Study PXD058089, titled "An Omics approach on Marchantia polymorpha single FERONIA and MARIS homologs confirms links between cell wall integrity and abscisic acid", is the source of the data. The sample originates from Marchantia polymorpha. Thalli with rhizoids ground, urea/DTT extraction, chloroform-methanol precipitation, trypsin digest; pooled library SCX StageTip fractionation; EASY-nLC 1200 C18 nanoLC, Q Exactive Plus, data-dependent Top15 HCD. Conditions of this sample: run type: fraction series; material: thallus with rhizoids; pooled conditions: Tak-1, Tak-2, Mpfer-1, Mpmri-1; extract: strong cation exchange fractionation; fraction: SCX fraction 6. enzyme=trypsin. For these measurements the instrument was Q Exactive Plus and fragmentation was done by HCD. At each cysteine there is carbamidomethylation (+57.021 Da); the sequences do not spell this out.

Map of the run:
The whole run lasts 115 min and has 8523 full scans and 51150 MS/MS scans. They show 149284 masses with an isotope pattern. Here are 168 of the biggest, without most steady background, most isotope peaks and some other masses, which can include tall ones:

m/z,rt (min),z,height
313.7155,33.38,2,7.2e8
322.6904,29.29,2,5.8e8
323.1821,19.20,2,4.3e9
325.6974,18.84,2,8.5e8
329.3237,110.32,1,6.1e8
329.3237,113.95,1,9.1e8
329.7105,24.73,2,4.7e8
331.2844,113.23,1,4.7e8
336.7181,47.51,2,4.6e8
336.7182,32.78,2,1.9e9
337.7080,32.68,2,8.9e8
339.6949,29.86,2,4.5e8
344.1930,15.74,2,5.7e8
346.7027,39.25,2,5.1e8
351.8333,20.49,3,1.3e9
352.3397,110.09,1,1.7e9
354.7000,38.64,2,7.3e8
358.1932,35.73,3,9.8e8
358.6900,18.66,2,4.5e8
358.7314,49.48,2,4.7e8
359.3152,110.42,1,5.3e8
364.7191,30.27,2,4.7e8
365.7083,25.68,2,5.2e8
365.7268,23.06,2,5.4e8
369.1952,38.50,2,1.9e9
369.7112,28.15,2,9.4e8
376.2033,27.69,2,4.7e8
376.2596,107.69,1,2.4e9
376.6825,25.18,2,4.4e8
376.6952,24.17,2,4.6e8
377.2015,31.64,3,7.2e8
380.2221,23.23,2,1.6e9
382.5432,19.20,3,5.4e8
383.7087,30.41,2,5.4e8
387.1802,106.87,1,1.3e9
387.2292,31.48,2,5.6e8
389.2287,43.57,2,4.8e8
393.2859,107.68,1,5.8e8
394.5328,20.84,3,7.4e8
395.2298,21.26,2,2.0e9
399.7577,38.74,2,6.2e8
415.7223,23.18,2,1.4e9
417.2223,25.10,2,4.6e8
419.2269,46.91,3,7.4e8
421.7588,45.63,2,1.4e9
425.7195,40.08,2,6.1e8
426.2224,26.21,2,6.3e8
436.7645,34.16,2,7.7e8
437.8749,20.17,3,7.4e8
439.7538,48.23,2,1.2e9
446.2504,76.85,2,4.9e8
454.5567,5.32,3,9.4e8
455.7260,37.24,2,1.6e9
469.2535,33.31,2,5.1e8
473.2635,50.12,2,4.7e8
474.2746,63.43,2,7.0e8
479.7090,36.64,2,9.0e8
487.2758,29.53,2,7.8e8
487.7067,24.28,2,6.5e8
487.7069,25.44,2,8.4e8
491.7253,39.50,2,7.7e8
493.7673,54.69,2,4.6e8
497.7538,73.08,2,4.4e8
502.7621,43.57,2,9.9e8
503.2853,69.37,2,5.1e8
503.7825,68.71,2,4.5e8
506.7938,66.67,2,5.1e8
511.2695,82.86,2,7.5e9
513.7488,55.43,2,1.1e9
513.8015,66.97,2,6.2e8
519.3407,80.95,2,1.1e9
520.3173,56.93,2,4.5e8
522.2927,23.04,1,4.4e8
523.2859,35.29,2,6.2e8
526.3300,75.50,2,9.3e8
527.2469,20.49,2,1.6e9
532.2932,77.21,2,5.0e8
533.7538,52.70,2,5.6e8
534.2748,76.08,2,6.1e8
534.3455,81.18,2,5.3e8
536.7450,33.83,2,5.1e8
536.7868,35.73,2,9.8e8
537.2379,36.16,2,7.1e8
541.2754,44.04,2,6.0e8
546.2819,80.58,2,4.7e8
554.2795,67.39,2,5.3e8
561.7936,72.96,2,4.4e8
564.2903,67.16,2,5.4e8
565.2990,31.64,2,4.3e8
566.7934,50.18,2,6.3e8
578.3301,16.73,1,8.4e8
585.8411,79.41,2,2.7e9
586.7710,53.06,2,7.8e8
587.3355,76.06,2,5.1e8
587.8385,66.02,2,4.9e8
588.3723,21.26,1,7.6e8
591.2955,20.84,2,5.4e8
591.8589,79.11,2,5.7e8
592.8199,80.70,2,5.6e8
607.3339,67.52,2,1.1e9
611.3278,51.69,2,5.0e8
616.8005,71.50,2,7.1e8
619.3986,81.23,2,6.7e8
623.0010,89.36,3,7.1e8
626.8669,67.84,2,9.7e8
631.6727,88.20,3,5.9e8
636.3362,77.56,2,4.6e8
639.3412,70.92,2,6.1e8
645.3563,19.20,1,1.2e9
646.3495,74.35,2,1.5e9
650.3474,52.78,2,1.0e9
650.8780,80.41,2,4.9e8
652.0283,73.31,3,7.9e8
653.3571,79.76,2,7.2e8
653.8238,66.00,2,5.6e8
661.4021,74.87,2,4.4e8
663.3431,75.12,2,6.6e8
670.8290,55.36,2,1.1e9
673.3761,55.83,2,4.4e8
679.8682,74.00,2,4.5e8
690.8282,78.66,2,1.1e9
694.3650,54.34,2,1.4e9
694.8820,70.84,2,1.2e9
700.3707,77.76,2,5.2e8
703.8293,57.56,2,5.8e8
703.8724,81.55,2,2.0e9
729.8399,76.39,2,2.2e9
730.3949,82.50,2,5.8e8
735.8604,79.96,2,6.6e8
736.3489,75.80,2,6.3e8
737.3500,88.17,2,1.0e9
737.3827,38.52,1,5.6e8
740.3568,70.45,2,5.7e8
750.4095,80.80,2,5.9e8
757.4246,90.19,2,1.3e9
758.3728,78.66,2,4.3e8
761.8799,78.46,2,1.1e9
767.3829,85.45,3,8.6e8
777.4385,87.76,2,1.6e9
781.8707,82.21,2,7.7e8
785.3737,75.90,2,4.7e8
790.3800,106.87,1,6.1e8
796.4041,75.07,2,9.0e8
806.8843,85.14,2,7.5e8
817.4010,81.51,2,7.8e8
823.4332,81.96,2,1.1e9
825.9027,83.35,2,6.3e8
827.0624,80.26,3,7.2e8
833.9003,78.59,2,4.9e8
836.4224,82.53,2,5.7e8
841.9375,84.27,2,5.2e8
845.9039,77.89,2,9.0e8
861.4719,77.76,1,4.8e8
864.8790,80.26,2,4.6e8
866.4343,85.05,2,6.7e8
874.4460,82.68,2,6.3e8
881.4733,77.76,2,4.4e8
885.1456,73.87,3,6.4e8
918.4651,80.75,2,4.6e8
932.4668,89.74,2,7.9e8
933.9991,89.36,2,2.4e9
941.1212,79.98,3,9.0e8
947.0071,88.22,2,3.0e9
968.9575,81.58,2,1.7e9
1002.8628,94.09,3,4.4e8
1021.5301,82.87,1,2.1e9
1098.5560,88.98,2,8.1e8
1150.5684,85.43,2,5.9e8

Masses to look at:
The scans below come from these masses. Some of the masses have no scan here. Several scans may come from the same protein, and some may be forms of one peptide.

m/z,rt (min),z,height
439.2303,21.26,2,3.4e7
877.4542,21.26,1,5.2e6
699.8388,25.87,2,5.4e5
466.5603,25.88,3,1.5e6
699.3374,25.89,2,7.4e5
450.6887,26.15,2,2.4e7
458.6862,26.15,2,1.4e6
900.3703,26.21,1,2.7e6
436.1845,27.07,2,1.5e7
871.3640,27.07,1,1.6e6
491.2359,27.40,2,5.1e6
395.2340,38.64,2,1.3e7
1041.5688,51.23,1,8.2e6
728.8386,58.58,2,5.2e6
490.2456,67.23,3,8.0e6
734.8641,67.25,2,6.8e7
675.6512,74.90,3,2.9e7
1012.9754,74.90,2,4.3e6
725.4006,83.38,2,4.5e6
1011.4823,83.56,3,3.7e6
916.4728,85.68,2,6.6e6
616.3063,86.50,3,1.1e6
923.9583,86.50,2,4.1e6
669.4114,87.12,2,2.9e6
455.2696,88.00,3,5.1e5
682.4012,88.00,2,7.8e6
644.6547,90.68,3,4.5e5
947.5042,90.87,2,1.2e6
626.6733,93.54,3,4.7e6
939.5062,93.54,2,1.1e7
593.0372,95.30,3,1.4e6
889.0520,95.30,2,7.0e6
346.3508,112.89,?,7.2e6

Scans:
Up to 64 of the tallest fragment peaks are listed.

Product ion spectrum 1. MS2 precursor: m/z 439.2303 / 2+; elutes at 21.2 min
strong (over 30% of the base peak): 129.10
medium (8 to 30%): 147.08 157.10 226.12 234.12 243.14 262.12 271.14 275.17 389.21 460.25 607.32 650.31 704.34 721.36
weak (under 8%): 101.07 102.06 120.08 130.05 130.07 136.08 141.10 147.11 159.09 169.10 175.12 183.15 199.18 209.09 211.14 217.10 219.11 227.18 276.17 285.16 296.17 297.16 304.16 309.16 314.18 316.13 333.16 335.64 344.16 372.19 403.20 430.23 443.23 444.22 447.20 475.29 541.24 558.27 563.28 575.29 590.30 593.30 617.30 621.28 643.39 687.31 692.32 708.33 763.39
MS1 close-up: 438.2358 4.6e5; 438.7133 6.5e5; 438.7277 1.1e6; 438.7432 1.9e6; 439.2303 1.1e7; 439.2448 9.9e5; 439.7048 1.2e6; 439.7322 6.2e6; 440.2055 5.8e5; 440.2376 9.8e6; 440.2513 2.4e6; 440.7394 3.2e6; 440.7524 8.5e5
Annotated peaks:
101.07  imm(Q)
120.08  imm(F)
129.10  a2
130.05  y1-NH3
147.08  y1
157.10  b2
219.11  internal FA
234.12  internal NF-CO
243.14  a3
262.12  internal NF
271.14  b3
275.17  y2
304.16  y5 2+
314.18  internal ANK
333.16  internal NFA
372.19  y3-NH3
389.21  y3
443.23  y4-NH3
447.20  internal NFAN
460.25  y4
590.30  y5-NH3
607.32  y5
704.34  y6-NH3
721.36  y6
Shortlist:
  GVNFANKQ	confident
From: malate dehydrogenase (AXG93_3756s1060, A0A176VFG8)

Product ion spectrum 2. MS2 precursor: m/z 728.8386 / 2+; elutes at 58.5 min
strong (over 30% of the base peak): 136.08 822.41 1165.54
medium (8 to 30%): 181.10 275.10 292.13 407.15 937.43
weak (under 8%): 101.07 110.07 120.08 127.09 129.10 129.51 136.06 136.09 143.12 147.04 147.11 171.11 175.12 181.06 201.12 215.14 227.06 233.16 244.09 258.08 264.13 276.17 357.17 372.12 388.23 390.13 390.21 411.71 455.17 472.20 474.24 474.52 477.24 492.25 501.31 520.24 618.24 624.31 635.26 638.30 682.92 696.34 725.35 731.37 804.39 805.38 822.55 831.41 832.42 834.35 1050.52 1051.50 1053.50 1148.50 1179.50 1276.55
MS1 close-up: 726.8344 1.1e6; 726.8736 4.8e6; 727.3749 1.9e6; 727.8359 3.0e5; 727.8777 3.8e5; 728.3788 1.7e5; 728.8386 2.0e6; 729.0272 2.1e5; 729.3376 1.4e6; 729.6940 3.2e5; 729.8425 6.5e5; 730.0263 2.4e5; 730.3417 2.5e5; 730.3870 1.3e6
Annotated peaks:
101.07  imm(Q)
120.08  imm(F)
136.08  imm(Y)
175.12  y1
244.09  internal QD
264.13  a2
275.10  b2-NH3
276.17  y2
292.13  b2
357.17  internal QDL
390.13  b3-NH3
390.21  y3
407.15  b3
411.71  y7 2+
472.20  internal QDLD
477.24  y4
492.25  a4
520.24  b4
618.24  b5-NH3
624.31  y5
635.26  b5
638.30  y11-H2O 2+
725.35  y6
804.39  y7-H2O
805.38  y7-NH3
822.41  y7
937.43  y8
1050.52  y9
1148.50  y10-NH3
1165.54  y10
Shortlist:
  YQDLDPTFSNTR	confident
From: Uncharacterized protein (Mp_3g14330, A0AAF6B0P7)

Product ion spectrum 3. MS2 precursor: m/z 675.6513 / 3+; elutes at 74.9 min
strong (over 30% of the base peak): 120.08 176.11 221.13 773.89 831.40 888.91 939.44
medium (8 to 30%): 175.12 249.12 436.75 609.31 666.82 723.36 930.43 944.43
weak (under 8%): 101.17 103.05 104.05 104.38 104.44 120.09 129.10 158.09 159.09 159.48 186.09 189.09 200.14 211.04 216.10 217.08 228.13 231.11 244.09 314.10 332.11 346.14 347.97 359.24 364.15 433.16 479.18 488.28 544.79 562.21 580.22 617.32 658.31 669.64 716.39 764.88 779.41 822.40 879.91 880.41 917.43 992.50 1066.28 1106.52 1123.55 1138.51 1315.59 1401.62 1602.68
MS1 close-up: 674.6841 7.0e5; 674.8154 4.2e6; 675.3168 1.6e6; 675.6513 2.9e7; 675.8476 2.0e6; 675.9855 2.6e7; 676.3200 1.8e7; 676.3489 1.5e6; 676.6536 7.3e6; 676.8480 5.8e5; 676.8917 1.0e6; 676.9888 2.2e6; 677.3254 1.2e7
Annotated peaks:
120.08  imm(F)
158.09  y1-NH3
175.12  y1
189.09  internal TD-CO
217.08  internal TD
221.13  a2
231.11  b2-H2O
249.12  b2
314.10  internal TDD-H2O
332.11  internal TDD
346.14  b3-H2O
359.24  y3
364.15  b3
436.75  y7 2+
479.18  b4
488.28  y4
544.79  y9 2+
562.21  b5-H2O
580.22  b5
609.31  y10 2+
617.32  y5
658.31  y11-NH3 2+
666.82  y11 2+
669.64  parent-H2O 3+
716.39  y6
723.36  y12 2+
764.88  y13-H2O 2+
773.89  y13 2+
822.40  y14-H2O 2+
831.40  y14 2+
879.91  y15-H2O 2+
880.41  y15-NH3 2+
888.91  y15 2+
930.43  y16-H2O 2+
939.44  y16 2+
Shortlist:
  FTDDTIDETDRVEEAIR	confident
From: Uncharacterized protein (Mp_5g02740, A0AAF6BEA5)

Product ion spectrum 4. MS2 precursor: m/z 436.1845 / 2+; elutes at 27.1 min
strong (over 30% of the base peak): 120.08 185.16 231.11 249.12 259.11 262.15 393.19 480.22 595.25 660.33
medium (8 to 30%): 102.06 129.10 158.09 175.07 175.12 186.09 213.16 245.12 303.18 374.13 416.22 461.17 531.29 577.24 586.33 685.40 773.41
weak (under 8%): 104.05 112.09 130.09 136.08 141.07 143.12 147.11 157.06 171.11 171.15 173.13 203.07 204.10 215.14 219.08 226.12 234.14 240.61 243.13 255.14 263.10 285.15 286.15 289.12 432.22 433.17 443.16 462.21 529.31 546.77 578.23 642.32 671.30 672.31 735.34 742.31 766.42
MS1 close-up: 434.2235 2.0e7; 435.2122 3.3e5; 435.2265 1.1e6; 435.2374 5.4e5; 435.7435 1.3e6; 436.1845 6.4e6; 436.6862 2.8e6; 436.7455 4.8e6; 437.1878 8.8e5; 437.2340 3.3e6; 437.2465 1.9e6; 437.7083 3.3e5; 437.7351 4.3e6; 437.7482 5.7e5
Annotated peaks:
102.06  a1
104.05  imm(M)
112.09  imm(R-NH3)
120.08  imm(F)
158.09  y1-NH3
175.07  internal DS-CO
175.12  y1
203.07  internal DS
219.08  internal SM
240.61  y4 2+
245.12  y2-NH3
249.12  a2
259.11  b2-H2O
262.15  y2
263.10  internal FD
289.12  y5-H2O 2+
374.13  b3-H2O
393.19  y3
461.17  b4-H2O
462.21  y4-H2O
480.22  y4
577.24  y5-H2O
578.23  y5-NH3
595.25  y5
742.31  y6
Shortlist:
  EFDSMSR	confident
From: Uncharacterized protein (Mp_3g14330, A0AAF6B0P7)
Another precursor seems to contribute: VLEVEQR [z=2] - b2 213.16, y2 303.18, y3 432.22, y4 531.29, y5 660.33, y6 773.41

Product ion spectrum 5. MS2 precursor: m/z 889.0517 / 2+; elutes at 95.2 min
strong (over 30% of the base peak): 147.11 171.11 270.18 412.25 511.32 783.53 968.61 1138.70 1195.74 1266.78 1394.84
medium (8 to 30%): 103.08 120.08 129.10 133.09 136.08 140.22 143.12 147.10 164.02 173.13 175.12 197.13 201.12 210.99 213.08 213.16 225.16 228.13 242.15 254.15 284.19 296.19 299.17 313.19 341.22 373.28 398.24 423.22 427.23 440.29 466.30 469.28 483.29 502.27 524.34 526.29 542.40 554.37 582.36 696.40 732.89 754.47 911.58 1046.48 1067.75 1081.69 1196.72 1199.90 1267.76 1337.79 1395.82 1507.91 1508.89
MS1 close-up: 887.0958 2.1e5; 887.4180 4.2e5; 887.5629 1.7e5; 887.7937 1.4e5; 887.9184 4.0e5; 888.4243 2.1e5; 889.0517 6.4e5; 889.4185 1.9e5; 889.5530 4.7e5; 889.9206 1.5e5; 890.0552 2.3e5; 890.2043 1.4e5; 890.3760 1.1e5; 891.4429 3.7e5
Annotated peaks:
129.10  y1-H2O
143.12  a2
147.11  y1
171.11  b2
173.13  internal LS-CO
201.12  internal LS
213.16  internal VL
228.13  internal GGI
242.15  internal LGA
270.18  b3
284.19  internal AVL
299.17  internal IGQ
313.19  internal LGAA
341.22  internal AVLG
373.28  y3
440.29  b5
511.32  b6
524.34  internal PLSLL
554.37  a7
582.36  b7
696.40  b9
754.47  y16 2+
783.53  y7
911.58  y8
968.61  y9
1081.69  y10
1138.70  y11
1195.74  y12
1266.78  y13
1337.79  y14
1394.84  y15
1507.91  y16
Shortlist:
  VAVLGAAGGIGQPLSLLIK	confident
From: malate dehydrogenase (AXG93_3756s1060, A0A176VFG8)

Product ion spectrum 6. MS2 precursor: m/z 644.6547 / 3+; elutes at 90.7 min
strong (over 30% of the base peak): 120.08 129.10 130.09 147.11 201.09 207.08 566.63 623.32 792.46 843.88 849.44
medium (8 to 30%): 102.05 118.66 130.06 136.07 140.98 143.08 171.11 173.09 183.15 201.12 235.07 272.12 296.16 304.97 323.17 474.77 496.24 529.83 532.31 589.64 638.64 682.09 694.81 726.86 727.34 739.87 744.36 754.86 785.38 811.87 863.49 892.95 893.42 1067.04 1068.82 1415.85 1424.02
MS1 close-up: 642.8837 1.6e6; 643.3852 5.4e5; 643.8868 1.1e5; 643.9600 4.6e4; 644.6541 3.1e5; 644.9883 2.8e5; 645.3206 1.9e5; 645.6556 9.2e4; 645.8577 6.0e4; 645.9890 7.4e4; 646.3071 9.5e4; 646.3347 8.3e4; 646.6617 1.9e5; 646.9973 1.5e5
Annotated peaks:
129.10  y1-H2O
130.09  y1-NH3
136.07  imm(Y)
147.11  y1
207.08  a2
235.07  b2
566.63  y15 3+
623.32  parent-CH4SO 3+
638.64  parent-H2O 3+
744.36  y13 2+
849.44  y15 2+
892.95  y16 2+
Shortlist:
  M(+15.99)SPLVSTLNLYDIANVK plus a calcium ion in place of two protons (+37.947 Da), site not determined	doubtful
From: malate dehydrogenase (AXG93_3756s1060, A0A176VFG8), if the peptide is right

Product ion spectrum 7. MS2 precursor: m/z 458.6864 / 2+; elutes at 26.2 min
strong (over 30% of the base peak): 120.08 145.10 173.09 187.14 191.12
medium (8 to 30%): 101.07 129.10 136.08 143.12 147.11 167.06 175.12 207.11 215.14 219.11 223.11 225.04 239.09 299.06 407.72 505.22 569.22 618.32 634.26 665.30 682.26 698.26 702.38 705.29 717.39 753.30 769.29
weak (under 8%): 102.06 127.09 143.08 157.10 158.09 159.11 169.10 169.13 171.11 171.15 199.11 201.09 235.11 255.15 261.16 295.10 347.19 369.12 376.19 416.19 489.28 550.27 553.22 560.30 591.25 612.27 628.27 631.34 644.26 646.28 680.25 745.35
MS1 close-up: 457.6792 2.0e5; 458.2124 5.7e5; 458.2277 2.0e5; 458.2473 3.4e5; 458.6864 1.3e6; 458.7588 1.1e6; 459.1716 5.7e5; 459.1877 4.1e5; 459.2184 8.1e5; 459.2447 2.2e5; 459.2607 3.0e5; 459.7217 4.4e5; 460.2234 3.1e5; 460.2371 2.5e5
Annotated peaks:
102.06  imm(E)
120.08  imm(F)
158.09  y1-NH3
175.12  y1
191.12  a2
219.11  b2
505.22  y4-CH4SO
569.22  y4
634.26  y5-CH4SO
680.25  y5-H2O
698.26  y5
769.29  y6
Shortlist:
  FAESCM(+15.99)R	confident
From: malate dehydrogenase (AXG93_3756s1060, A0A176VFG8)
Another precursor seems to contribute: TLAAAAAAEK [z=2] - y1 147.11, b2 215.14, y3 347.19, y6 560.30, y7 631.34, y8 702.38

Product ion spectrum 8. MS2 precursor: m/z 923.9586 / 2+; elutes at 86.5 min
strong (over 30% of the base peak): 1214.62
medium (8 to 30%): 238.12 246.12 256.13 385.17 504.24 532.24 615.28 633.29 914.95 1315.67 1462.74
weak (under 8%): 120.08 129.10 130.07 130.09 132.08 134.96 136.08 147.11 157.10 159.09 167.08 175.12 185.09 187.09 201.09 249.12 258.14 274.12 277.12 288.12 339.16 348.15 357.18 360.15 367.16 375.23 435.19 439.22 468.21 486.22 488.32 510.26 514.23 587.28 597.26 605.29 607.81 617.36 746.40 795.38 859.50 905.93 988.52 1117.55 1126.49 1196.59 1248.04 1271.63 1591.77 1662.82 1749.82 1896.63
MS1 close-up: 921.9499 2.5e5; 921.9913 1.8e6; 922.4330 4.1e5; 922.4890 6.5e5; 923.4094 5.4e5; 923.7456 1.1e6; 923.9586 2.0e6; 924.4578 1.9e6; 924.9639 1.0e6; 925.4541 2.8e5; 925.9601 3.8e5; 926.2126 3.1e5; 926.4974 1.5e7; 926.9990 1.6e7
Annotated peaks:
120.08  imm(F)
157.10  a2
167.08  b2-H2O
175.12  y1
185.09  b2
201.09  internal AE
238.12  b3-H2O
249.12  internal FT
256.13  b3
277.12  internal EF
288.12  internal SAE
348.15  internal AEF
357.18  a4
367.16  b4-H2O
375.23  y3
385.17  b4
435.19  internal SAEF
488.32  y4
504.24  a5
514.23  b5-H2O
532.24  b5
605.29  a6
607.81  y10 2+
615.28  b6-H2O
617.36  y5
633.29  b6
746.40  y6
859.50  y7
914.95  parent-H2O 2+
988.52  y8
1214.62  y10
1315.67  y11
1462.74  y12
1591.77  y13
1662.82  y14
Shortlist:
  PSAEFTPEEIEELTVR	confident
From: malate dehydrogenase (AXG93_3756s1060, A0A176VFG8)

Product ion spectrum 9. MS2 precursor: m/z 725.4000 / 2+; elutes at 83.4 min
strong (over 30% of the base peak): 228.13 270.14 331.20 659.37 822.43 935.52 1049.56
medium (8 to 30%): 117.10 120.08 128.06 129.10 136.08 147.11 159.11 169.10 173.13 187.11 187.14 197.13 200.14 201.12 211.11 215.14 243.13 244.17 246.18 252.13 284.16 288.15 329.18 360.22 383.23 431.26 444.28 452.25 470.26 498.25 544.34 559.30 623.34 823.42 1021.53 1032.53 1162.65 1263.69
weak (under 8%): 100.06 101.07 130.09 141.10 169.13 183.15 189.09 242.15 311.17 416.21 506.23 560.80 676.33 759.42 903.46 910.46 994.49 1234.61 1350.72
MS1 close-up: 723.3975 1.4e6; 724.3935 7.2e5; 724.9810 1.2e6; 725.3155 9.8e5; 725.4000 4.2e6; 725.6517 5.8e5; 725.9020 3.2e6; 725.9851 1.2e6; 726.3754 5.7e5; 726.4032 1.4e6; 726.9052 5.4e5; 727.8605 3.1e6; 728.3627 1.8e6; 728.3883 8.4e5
Annotated peaks:
129.10  y1-H2O
130.09  y1-NH3
136.08  imm(Y)
147.11  y1
159.11  a2
169.10  b2-H2O
187.11  b2
187.14  internal TL-CO
189.09  internal ST
197.13  internal TL-H2O
200.14  internal LN-CO
215.14  internal TL
228.13  internal LN
246.18  y2
270.14  b3-H2O
288.15  b3
311.17  internal TLN-H2O
329.18  internal TLN
360.22  y3
383.23  b4-H2O
416.21  internal STLN
431.26  y4
498.25  b5-NH3
506.23  internal NLYD
544.34  y5
623.34  y11-H2O 2+
659.37  y6
822.43  y7
935.52  y8
1032.53  y9-NH3
1049.56  y9
1162.65  y10
1263.69  y11
1350.72  y12
Shortlist:
  VSTLNLYDIANVK	confident
From: malate dehydrogenase (AXG93_3756s1060, A0A176VFG8)

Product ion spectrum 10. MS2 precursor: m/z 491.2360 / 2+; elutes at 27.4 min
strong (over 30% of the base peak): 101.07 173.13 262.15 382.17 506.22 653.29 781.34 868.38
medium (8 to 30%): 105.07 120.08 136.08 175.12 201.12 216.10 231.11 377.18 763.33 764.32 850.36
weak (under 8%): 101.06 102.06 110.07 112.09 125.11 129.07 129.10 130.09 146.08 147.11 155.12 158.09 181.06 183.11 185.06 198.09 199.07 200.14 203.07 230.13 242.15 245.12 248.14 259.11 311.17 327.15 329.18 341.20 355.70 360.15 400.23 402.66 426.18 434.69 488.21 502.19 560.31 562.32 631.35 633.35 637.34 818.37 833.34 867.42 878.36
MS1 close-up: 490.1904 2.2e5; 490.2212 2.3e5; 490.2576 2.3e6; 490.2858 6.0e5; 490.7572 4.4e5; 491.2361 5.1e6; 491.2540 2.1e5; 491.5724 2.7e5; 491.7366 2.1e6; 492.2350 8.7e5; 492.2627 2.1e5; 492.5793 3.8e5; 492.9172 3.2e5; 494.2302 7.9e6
Annotated peaks:
101.07  imm(Q)
102.06  imm(E)
112.09  imm(R-NH3)
120.08  imm(F)
158.09  y1-NH3
173.13  a2
175.12  y1
183.11  b2-H2O
185.06  internal DS-H2O
198.09  internal SQ-H2O
201.12  b2
203.07  internal DS
216.10  internal SQ
245.12  y2-NH3
262.15  y2
311.17  b3-H2O
327.15  y5 2+
329.18  b3
360.15  y3-NH3
377.18  y3
382.17  y6-H2O 2+
426.18  y7-NH3 2+
434.69  y7 2+
488.21  y4-H2O
506.22  y4
653.29  y5
763.33  y6-H2O
764.32  y6-NH3
781.34  y6
850.36  y7-H2O
868.38  y7
Shortlist:
  LSQFEDSR	confident
From: Cytochrome P450 (AXG93_4382s1130, A0A176VNV8)

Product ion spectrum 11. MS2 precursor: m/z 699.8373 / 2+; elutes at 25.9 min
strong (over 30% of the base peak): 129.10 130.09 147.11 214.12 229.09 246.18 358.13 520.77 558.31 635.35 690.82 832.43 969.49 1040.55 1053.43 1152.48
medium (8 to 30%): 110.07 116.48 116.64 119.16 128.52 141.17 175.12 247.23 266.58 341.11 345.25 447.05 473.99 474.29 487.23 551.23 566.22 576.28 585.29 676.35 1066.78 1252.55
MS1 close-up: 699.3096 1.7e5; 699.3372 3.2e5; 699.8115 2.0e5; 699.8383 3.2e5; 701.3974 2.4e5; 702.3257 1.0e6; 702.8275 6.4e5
Annotated peaks:
110.07  imm(H)
129.10  y1-H2O
130.09  y1-NH3
147.11  y1
229.09  b2
246.18  y2
341.11  b3-NH3
345.25  y3
358.13  b3
474.29  y4
520.77  y10 2+
566.22  b5
576.28  y11-H2O 2+
585.29  y11 2+
676.35  y6
690.82  parent-NH3 2+
832.43  y8
969.49  y9
1040.55  y10
1053.43  b10
1152.48  b11
Shortlist:
  NNEAHGVSDEVVK at M+1	confident
From: Cytochrome P450 (AXG93_4382s1130, A0A176VNV8)

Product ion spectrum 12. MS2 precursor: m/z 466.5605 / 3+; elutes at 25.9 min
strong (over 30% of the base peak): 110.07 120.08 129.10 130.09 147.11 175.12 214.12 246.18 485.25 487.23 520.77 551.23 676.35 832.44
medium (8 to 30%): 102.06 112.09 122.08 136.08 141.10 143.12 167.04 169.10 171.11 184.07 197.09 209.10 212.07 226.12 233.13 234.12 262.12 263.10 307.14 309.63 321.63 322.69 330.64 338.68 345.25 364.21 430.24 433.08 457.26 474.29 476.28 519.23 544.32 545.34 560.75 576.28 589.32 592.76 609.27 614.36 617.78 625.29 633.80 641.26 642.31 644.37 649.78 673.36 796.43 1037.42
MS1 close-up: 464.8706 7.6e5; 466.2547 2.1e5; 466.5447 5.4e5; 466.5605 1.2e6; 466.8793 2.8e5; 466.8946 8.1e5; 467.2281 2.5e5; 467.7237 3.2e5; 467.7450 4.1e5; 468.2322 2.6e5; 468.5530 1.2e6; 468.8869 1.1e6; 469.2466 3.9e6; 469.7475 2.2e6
Annotated peaks:
102.06  imm(E)
110.07  imm(H)
129.10  y1-H2O
130.09  y1-NH3
147.11  y1
212.07  b2-NH3
246.18  y2
338.68  y6 2+
345.25  y3
457.26  y4-NH3
474.29  y4
485.25  y9 2+
520.77  y10 2+
576.28  y11-H2O 2+
589.32  y5
633.80  y12-NH3 2+
642.31  y12 2+
676.35  y6
832.44  y8
Shortlist:
  NNEAHGVSDEVVK	confident
From: Cytochrome P450 (AXG93_4382s1130, A0A176VNV8)

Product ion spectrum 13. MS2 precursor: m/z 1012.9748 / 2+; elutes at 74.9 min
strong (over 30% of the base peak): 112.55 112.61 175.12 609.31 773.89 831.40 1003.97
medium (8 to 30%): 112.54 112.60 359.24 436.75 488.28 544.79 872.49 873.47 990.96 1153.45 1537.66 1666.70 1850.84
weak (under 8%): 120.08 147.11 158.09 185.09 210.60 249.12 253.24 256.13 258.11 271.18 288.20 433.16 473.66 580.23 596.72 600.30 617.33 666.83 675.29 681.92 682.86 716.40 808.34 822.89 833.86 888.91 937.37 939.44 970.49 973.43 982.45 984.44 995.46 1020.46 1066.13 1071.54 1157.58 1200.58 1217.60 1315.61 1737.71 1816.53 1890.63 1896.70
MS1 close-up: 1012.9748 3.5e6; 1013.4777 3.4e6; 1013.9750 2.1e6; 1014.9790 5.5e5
Same neutral mass as scan 3, at another charge and at about the same time. Shared peaks include that scan's y6, y9 2+, y10 2+, y11 2+, y13 2+, y14 2+, y15 2+ and y16 2+.
Annotated peaks:
120.08  imm(F)
158.09  y1-NH3
175.12  y1
249.12  b2
271.18  y2-NH3
288.20  y2
359.24  y3
433.16  internal TDDT
488.28  y4
544.79  y9 2+
580.23  b5
600.30  y5-NH3
609.31  y10 2+
617.33  y5
666.83  y11 2+
675.29  b6-H2O
716.40  y6
773.89  y13 2+
808.34  b7
822.89  y14-NH3 2+
831.40  y14 2+
833.86  b14 2+
872.49  y7
888.91  y15 2+
937.37  b8
939.44  y16 2+
970.49  y8-NH3
1003.97  parent-H2O 2+
1071.54  y9-NH3
1153.45  b10
1200.58  y10-NH3
1217.60  y10
1315.61  y11-NH3
1537.66  b13
1666.70  b14
1850.84  b16
Shortlist:
  FTDDTIDETDRVEEAIR	confident
From: Uncharacterized protein (Mp_5g02740, A0AAF6BEA5)

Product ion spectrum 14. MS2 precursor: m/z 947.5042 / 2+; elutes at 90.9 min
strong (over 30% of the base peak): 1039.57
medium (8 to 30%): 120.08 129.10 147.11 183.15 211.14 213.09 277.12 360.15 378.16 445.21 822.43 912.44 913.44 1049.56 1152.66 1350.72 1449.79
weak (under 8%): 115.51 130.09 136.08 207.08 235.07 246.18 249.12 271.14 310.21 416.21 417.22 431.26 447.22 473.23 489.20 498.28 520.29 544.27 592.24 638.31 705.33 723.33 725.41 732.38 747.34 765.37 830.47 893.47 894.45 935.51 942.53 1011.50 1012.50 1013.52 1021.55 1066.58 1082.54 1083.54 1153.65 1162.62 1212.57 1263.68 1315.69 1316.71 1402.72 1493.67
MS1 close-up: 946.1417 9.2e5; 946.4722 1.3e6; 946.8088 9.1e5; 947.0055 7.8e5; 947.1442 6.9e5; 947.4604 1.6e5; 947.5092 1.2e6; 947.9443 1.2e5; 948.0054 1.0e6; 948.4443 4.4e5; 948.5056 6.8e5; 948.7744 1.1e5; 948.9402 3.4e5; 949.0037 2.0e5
Against scan 9, this peptide measures about 444.21 Da heavier. The peaks in common include scan 9's y1, y2, y4, y7, y8, y9 and y12.
Annotated peaks:
129.10  y1-H2O
130.09  y1-NH3
136.08  imm(Y)
147.11  y1
207.08  a2
235.07  b2
246.18  y2
310.21  internal PLV
416.21  internal STLN
417.22  a4
431.26  y4
445.21  b4
544.27  b5
822.43  y7
830.47  y15 2+
935.51  y8
1049.56  y9
1350.72  y12
1449.79  y13
Shortlist:
  M(+15.99)SPLVSTLNLYDIANVK	confident
From: malate dehydrogenase (AXG93_3756s1060, A0A176VFG8)

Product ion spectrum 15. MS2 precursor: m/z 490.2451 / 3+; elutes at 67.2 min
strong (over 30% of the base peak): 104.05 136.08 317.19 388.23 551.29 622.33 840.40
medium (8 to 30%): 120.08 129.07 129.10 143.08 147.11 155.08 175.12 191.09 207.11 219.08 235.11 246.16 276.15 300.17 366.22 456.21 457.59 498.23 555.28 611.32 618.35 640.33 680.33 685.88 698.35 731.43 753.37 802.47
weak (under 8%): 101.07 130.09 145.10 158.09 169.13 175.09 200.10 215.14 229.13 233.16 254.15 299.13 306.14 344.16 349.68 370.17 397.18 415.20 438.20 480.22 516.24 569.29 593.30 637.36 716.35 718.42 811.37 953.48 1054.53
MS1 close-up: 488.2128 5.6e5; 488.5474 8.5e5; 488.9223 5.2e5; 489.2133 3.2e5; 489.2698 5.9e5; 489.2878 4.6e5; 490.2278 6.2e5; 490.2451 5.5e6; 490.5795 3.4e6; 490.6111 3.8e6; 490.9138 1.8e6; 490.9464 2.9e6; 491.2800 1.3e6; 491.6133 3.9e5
Annotated peaks:
101.07  a2
104.05  imm(M)
129.07  b2
136.08  imm(Y)
143.08  internal AA
158.09  y1-NH3
175.12  y1
191.09  internal SM-CO
200.10  b3
207.11  internal AY-CO
215.14  internal TL
219.08  internal SM
229.13  y2-NH3
235.11  internal AY
246.16  y2
276.15  y5 2+
300.17  y3-NH3
306.14  internal AYA
317.19  y3
344.16  b5
388.23  y4
397.18  b6-H2O
415.20  b6
498.23  b7-H2O
516.24  b7
551.29  y5
611.32  b8-H2O
622.33  y6
698.35  b9-H2O
716.35  b9
753.37  y7
840.40  y8
953.48  y9
1054.53  y10
Shortlist:
  AGAGSATLSMAYAAAR	confident
From: malate dehydrogenase (AXG93_3756s1060, A0A176VFG8)
Another precursor seems to contribute: VPGVSDLALEDKVK [z=3] - y1 147.11, b3 254.15, b6 555.28, y5 618.35, y6 731.43, y7 802.47

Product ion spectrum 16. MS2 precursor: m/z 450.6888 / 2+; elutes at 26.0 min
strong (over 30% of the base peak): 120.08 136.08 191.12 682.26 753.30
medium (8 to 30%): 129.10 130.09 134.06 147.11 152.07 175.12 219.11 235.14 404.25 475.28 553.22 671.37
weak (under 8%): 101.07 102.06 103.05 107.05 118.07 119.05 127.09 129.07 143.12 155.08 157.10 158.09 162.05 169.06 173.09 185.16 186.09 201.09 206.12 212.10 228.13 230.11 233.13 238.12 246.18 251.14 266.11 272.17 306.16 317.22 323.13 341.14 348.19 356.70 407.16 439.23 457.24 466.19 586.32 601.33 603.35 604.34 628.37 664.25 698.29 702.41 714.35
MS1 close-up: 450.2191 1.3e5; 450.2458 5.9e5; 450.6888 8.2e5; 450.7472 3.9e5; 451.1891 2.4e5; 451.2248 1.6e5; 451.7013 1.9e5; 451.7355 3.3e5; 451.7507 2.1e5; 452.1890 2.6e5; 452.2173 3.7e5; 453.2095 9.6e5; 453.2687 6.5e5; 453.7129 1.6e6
Compared with scan 7, this peptide measures about 16.00 Da lighter. The peaks in common include that scan's b2 and y1. Shifted by that mass: that scan's y4 to 553.22, y5 to 682.26, y6 to 753.30.
Annotated peaks:
102.06  imm(E)
120.08  imm(F)
158.09  y1-NH3
173.09  internal AE-CO
175.12  y1
191.12  a2
201.09  internal AE
219.11  b2
306.16  y2
466.19  y3
553.22  y4
664.25  y5-H2O
682.26  y5
753.30  y6
Shortlist:
  FAESCMR	confident
From: malate dehydrogenase (AXG93_3756s1060, A0A176VFG8)

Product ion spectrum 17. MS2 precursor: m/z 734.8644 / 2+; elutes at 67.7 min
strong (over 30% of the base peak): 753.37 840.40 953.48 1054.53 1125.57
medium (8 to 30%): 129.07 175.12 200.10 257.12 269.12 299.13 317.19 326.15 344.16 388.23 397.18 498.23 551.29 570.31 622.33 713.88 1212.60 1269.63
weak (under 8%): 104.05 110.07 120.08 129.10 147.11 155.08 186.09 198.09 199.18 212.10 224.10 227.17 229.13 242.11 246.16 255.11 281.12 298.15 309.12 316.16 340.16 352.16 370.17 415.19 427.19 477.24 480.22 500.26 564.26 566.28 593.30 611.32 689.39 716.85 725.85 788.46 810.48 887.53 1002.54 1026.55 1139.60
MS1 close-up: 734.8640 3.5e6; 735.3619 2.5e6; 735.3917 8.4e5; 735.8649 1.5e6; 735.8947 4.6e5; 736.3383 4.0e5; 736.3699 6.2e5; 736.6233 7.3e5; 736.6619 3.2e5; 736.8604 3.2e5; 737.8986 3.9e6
Same neutral mass as scan 15, in a different charge state. The peaks in common include that scan's y3, y4, y5, y6, y7, y8, y9 and y10.
Annotated peaks:
104.05  imm(M)
129.07  b2
175.12  y1
186.09  internal GAG
200.10  b3
229.13  y2-NH3
246.16  y2
257.12  b4
316.16  a5
317.19  y3
326.15  b5-H2O
344.16  b5
388.23  y4
397.18  b6-H2O
415.19  b6
477.24  y9 2+
498.23  b7-H2O
551.29  y5
611.32  b8-H2O
622.33  y6
725.85  parent-H2O 2+
753.37  y7
840.40  y8
953.48  y9
1054.53  y10
1125.57  y11
1212.60  y12
1269.63  y13
Shortlist:
  AGAGSATLSMAYAAAR	confident
From: malate dehydrogenase (AXG93_3756s1060, A0A176VFG8)

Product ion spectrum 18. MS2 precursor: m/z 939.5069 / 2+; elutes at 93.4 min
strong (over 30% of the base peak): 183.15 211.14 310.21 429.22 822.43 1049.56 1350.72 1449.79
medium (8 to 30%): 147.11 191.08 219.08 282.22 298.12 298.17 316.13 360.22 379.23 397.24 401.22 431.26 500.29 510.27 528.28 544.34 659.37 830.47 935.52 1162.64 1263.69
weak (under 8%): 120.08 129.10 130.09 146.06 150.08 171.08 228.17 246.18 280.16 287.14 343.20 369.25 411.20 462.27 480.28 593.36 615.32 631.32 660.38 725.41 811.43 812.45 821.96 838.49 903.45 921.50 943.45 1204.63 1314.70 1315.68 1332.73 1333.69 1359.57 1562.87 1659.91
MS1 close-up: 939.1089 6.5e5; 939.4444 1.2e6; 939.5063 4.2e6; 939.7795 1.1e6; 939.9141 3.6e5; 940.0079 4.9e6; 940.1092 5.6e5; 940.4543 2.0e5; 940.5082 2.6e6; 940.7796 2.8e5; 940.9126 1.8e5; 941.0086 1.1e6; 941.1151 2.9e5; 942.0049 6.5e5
Relative to scan 14, the neutral mass is about 15.99 Da lighter. Shared peaks include that scan's y2, y4, y7, y8, y9, y12, y13 and y15 2+. Shifted by that mass: scan 14's b2 to 219.08, b4 to 429.22, b5 to 528.28.
Annotated peaks:
129.10  y1-H2O
130.09  y1-NH3
147.11  y1
183.15  internal PL-CO
191.08  a2
211.14  internal PL
219.08  b2
228.17  y2-H2O
246.18  y2
280.16  internal SPL-H2O
298.12  b3-H2O
298.17  internal SPL
310.21  internal PLV
316.13  b3
343.20  y3-NH3
360.22  y3
397.24  internal SPLV
401.22  a4
411.20  b4-H2O
429.22  b4
431.26  y4
500.29  a5
510.27  b5-H2O
528.28  b5
544.34  y5
615.32  b6
659.37  y6
811.43  b8-H2O
821.96  y15-NH3 2+
822.43  y7
830.47  y15 2+
935.52  y8
1049.56  y9
1162.64  y10
1263.69  y11
1333.69  y12-NH3
1350.72  y12
1449.79  y13
1562.87  y14
Shortlist:
  MSPLVSTLNLYDIANVK	confident
From: malate dehydrogenase (AXG93_3756s1060, A0A176VFG8)

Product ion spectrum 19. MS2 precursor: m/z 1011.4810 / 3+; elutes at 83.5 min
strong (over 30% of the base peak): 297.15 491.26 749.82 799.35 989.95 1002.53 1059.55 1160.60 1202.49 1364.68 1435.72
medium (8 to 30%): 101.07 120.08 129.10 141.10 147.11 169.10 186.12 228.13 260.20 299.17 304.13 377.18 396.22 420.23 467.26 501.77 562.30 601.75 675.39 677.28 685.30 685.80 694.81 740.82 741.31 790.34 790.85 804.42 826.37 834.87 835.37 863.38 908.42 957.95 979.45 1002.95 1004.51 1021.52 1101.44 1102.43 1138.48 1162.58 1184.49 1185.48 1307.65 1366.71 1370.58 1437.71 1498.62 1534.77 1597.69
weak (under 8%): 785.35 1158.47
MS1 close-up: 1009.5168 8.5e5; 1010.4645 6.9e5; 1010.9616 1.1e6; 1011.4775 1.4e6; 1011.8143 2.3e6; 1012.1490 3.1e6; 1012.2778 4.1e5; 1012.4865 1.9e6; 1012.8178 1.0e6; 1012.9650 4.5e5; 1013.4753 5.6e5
Annotated peaks:
101.07  imm(Q)
120.08  imm(F)
129.10  a2
141.10  internal PA-CO
147.11  y1
169.10  internal PA
228.13  internal QV
260.20  y2
297.15  internal PAQ
299.17  internal AQV
304.13  b3
377.18  internal AGFT
396.22  internal PAQV
420.23  y3
467.26  internal PAQVA
491.26  y4
501.77  y9 2+
562.30  y5
601.75  b11 2+
675.39  y6
677.28  b13-NH3 2+
685.80  b13 2+
740.82  b14-H2O 2+
741.31  b14-NH3 2+
749.82  b14 2+
790.34  b15-H2O 2+
790.85  b15-NH3 2+
799.35  b15 2+
804.42  y7
826.37  b16-NH3 2+
834.87  b16 2+
835.37  b16 2+ isotope
863.38  b17 2+
1002.53  y9
1059.55  y10
1101.44  b10
1160.60  y11
1184.49  b11-H2O
1202.49  b11
1307.65  y12
1364.68  y13
1370.58  b13
1435.72  y14
1498.62  b14
1534.77  y15
1597.69  b15
Shortlist:
  GVM(+15.99)ADLSHCNTPAQVAGFTGPTELAACLK	confident
From: malate dehydrogenase (AXG93_3756s1060, A0A176VFG8)

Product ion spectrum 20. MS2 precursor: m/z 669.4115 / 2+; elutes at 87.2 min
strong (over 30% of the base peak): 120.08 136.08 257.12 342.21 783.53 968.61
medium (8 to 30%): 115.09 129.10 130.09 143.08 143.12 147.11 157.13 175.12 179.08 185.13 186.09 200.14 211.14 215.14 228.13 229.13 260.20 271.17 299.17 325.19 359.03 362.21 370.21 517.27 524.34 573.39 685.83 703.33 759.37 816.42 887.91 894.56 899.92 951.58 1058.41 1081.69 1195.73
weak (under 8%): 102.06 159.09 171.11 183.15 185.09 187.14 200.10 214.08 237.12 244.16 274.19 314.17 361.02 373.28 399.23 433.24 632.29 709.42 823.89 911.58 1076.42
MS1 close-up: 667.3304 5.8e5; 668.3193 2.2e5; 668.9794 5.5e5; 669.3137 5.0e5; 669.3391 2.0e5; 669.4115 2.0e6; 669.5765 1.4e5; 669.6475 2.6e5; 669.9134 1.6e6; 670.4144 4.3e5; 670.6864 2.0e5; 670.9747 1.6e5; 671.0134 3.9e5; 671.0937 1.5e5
Compared with scan 5, the neutral mass is about 439.28 Da lighter. Shared peaks include that scan's y1, y3, y7, y8, y9, y10 and y12. Shifted by that mass: that scan's b7 to 143.08 (b2 here), b9 to 257.12 (b4 here).
Annotated peaks:
115.09  a2
129.10  y1-H2O
130.09  y1-NH3
143.08  b2
143.12  internal GI-CO
147.11  y1
171.11  internal GI
183.15  internal PL-CO
186.09  internal GQ
200.10  b3
211.14  internal PL
228.13  internal GGI
229.13  a4
257.12  b4
260.20  y2
299.17  internal IGQ
342.21  a5
370.21  b5
373.28  y3
524.34  internal PLSLL
573.39  y5
783.53  y7
894.56  y8-NH3
911.58  y8
951.58  y9-NH3
968.61  y9
1081.69  y10
1195.73  y12
Shortlist:
  AAGGIGQPLSLLIK	confident
From: malate dehydrogenase (AXG93_3756s1060, A0A176VFG8)

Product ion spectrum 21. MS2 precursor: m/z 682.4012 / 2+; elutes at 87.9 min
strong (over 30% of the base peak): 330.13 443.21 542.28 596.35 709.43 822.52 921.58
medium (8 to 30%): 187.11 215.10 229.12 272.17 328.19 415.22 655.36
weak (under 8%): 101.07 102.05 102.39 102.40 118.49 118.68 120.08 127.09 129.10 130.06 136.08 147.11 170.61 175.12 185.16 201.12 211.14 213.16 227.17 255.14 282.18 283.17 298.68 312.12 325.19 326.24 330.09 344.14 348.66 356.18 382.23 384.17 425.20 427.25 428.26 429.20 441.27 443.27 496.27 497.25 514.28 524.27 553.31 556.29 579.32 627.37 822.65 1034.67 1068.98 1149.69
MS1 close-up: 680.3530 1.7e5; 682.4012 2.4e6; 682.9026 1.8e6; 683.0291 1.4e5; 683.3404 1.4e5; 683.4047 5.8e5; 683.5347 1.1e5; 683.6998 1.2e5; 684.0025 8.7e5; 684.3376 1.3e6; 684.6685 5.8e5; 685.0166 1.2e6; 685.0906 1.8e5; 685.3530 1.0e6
Annotated peaks:
175.12  y1
185.16  internal LV-CO
187.11  a2
201.12  internal DL-CO
211.14  internal IP
213.16  internal LV
215.10  b2
227.17  internal II
229.12  internal DL
255.14  y2-NH3
272.17  y2
282.18  internal IPA
298.68  y6 2+
312.12  b3-H2O
325.19  internal PAGV
326.24  internal LVI
328.19  internal VDL
330.13  b3
415.22  a4
425.20  b4-H2O
427.25  internal VDLV
428.26  y4
441.27  internal DLVI
443.21  b4
514.28  a5
524.27  b5-H2O
542.28  b5
579.32  y6-NH3
596.35  y6
627.37  a6
655.36  b6
709.43  y7
822.52  y8
921.58  y9
1034.67  y10
1149.69  y11
Shortlist:
  DVDLVIIPAGVPR	confident
From: malate dehydrogenase (AXG93_3756s1060, A0A176VFG8)

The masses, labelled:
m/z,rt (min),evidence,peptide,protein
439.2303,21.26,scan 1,GVNFANKQ,malate dehydrogenase (A0A176VFG8)
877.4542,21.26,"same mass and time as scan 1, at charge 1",GVNFANKQ,malate dehydrogenase (A0A176VFG8)
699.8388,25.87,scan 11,NNEAHGVSDEVVK at M+1,Cytochrome P450 (A0A176VNV8)
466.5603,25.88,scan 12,NNEAHGVSDEVVK,Cytochrome P450 (A0A176VNV8)
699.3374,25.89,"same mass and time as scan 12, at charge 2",NNEAHGVSDEVVK,Cytochrome P450 (A0A176VNV8)
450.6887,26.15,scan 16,FAESCMR,malate dehydrogenase (A0A176VFG8)
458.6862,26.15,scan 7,FAESCM(+15.99)R,malate dehydrogenase (A0A176VFG8)
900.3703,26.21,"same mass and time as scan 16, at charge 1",FAESCMR,malate dehydrogenase (A0A176VFG8)
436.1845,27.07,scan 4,EFDSMSR,Uncharacterized protein (A0AAF6B0P7)
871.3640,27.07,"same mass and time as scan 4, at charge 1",EFDSMSR,Uncharacterized protein (A0AAF6B0P7)
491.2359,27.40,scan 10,LSQFEDSR,Cytochrome P450 (A0A176VNV8)
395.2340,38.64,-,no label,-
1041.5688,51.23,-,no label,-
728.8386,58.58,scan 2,YQDLDPTFSNTR,Uncharacterized protein (A0AAF6B0P7)
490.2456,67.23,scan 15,AGAGSATLSMAYAAAR,malate dehydrogenase (A0A176VFG8)
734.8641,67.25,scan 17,AGAGSATLSMAYAAAR,malate dehydrogenase (A0A176VFG8)
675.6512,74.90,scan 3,FTDDTIDETDRVEEAIR,Uncharacterized protein (A0AAF6BEA5)
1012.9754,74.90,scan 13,FTDDTIDETDRVEEAIR,Uncharacterized protein (A0AAF6BEA5)
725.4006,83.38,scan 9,VSTLNLYDIANVK,malate dehydrogenase (A0A176VFG8)
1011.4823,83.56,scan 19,GVM(+15.99)ADLSHCNTPAQVAGFTGPTELAACLK,malate dehydrogenase (A0A176VFG8)
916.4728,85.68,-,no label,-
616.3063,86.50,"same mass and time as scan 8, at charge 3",PSAEFTPEEIEELTVR,malate dehydrogenase (A0A176VFG8)
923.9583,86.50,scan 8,PSAEFTPEEIEELTVR,malate dehydrogenase (A0A176VFG8)
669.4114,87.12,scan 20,AAGGIGQPLSLLIK,malate dehydrogenase (A0A176VFG8)
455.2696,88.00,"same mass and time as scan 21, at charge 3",DVDLVIIPAGVPR,malate dehydrogenase (A0A176VFG8)
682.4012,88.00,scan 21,DVDLVIIPAGVPR,malate dehydrogenase (A0A176VFG8)
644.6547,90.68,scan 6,M(+15.99)SPLVSTLNLYDIANVK with a calcium ion in place of two protons (+37.947 Da) (unlocalised) (only a guess),"malate dehydrogenase (A0A176VFG8), if the peptide is right"
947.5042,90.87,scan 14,M(+15.99)SPLVSTLNLYDIANVK,malate dehydrogenase (A0A176VFG8)
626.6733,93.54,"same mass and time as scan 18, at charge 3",MSPLVSTLNLYDIANVK,malate dehydrogenase (A0A176VFG8)
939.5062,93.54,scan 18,MSPLVSTLNLYDIANVK,malate dehydrogenase (A0A176VFG8)
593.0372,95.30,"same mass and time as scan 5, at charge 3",VAVLGAAGGIGQPLSLLIK,malate dehydrogenase (A0A176VFG8)
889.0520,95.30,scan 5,VAVLGAAGGIGQPLSLLIK,malate dehydrogenase (A0A176VFG8)
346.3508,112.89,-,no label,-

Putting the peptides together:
- Scans 1, 5, 7, 8, 9, 14, 15, 16, 17, 18, 19, 20 and 21: 10 peptides of malate dehydrogenase (AXG93_3756s1060, A0A176VFG8). These scans cover residues 141-218, 328-343, 356-378 and 446-453 of its 457 residues. Scan 6 may belong here too.
- Scans 2 and 4: 2 peptides of Uncharacterized protein (Mp_3g14330, A0AAF6B0P7). These scans cover residues 219-230 and 256-262 of its 289 residues.
- Scans 10, 11 and 12: 2 peptides of Cytochrome P450 (AXG93_4382s1130, A0A176VNV8). These scans cover residues 150-157 and 297-309 of its 523 residues.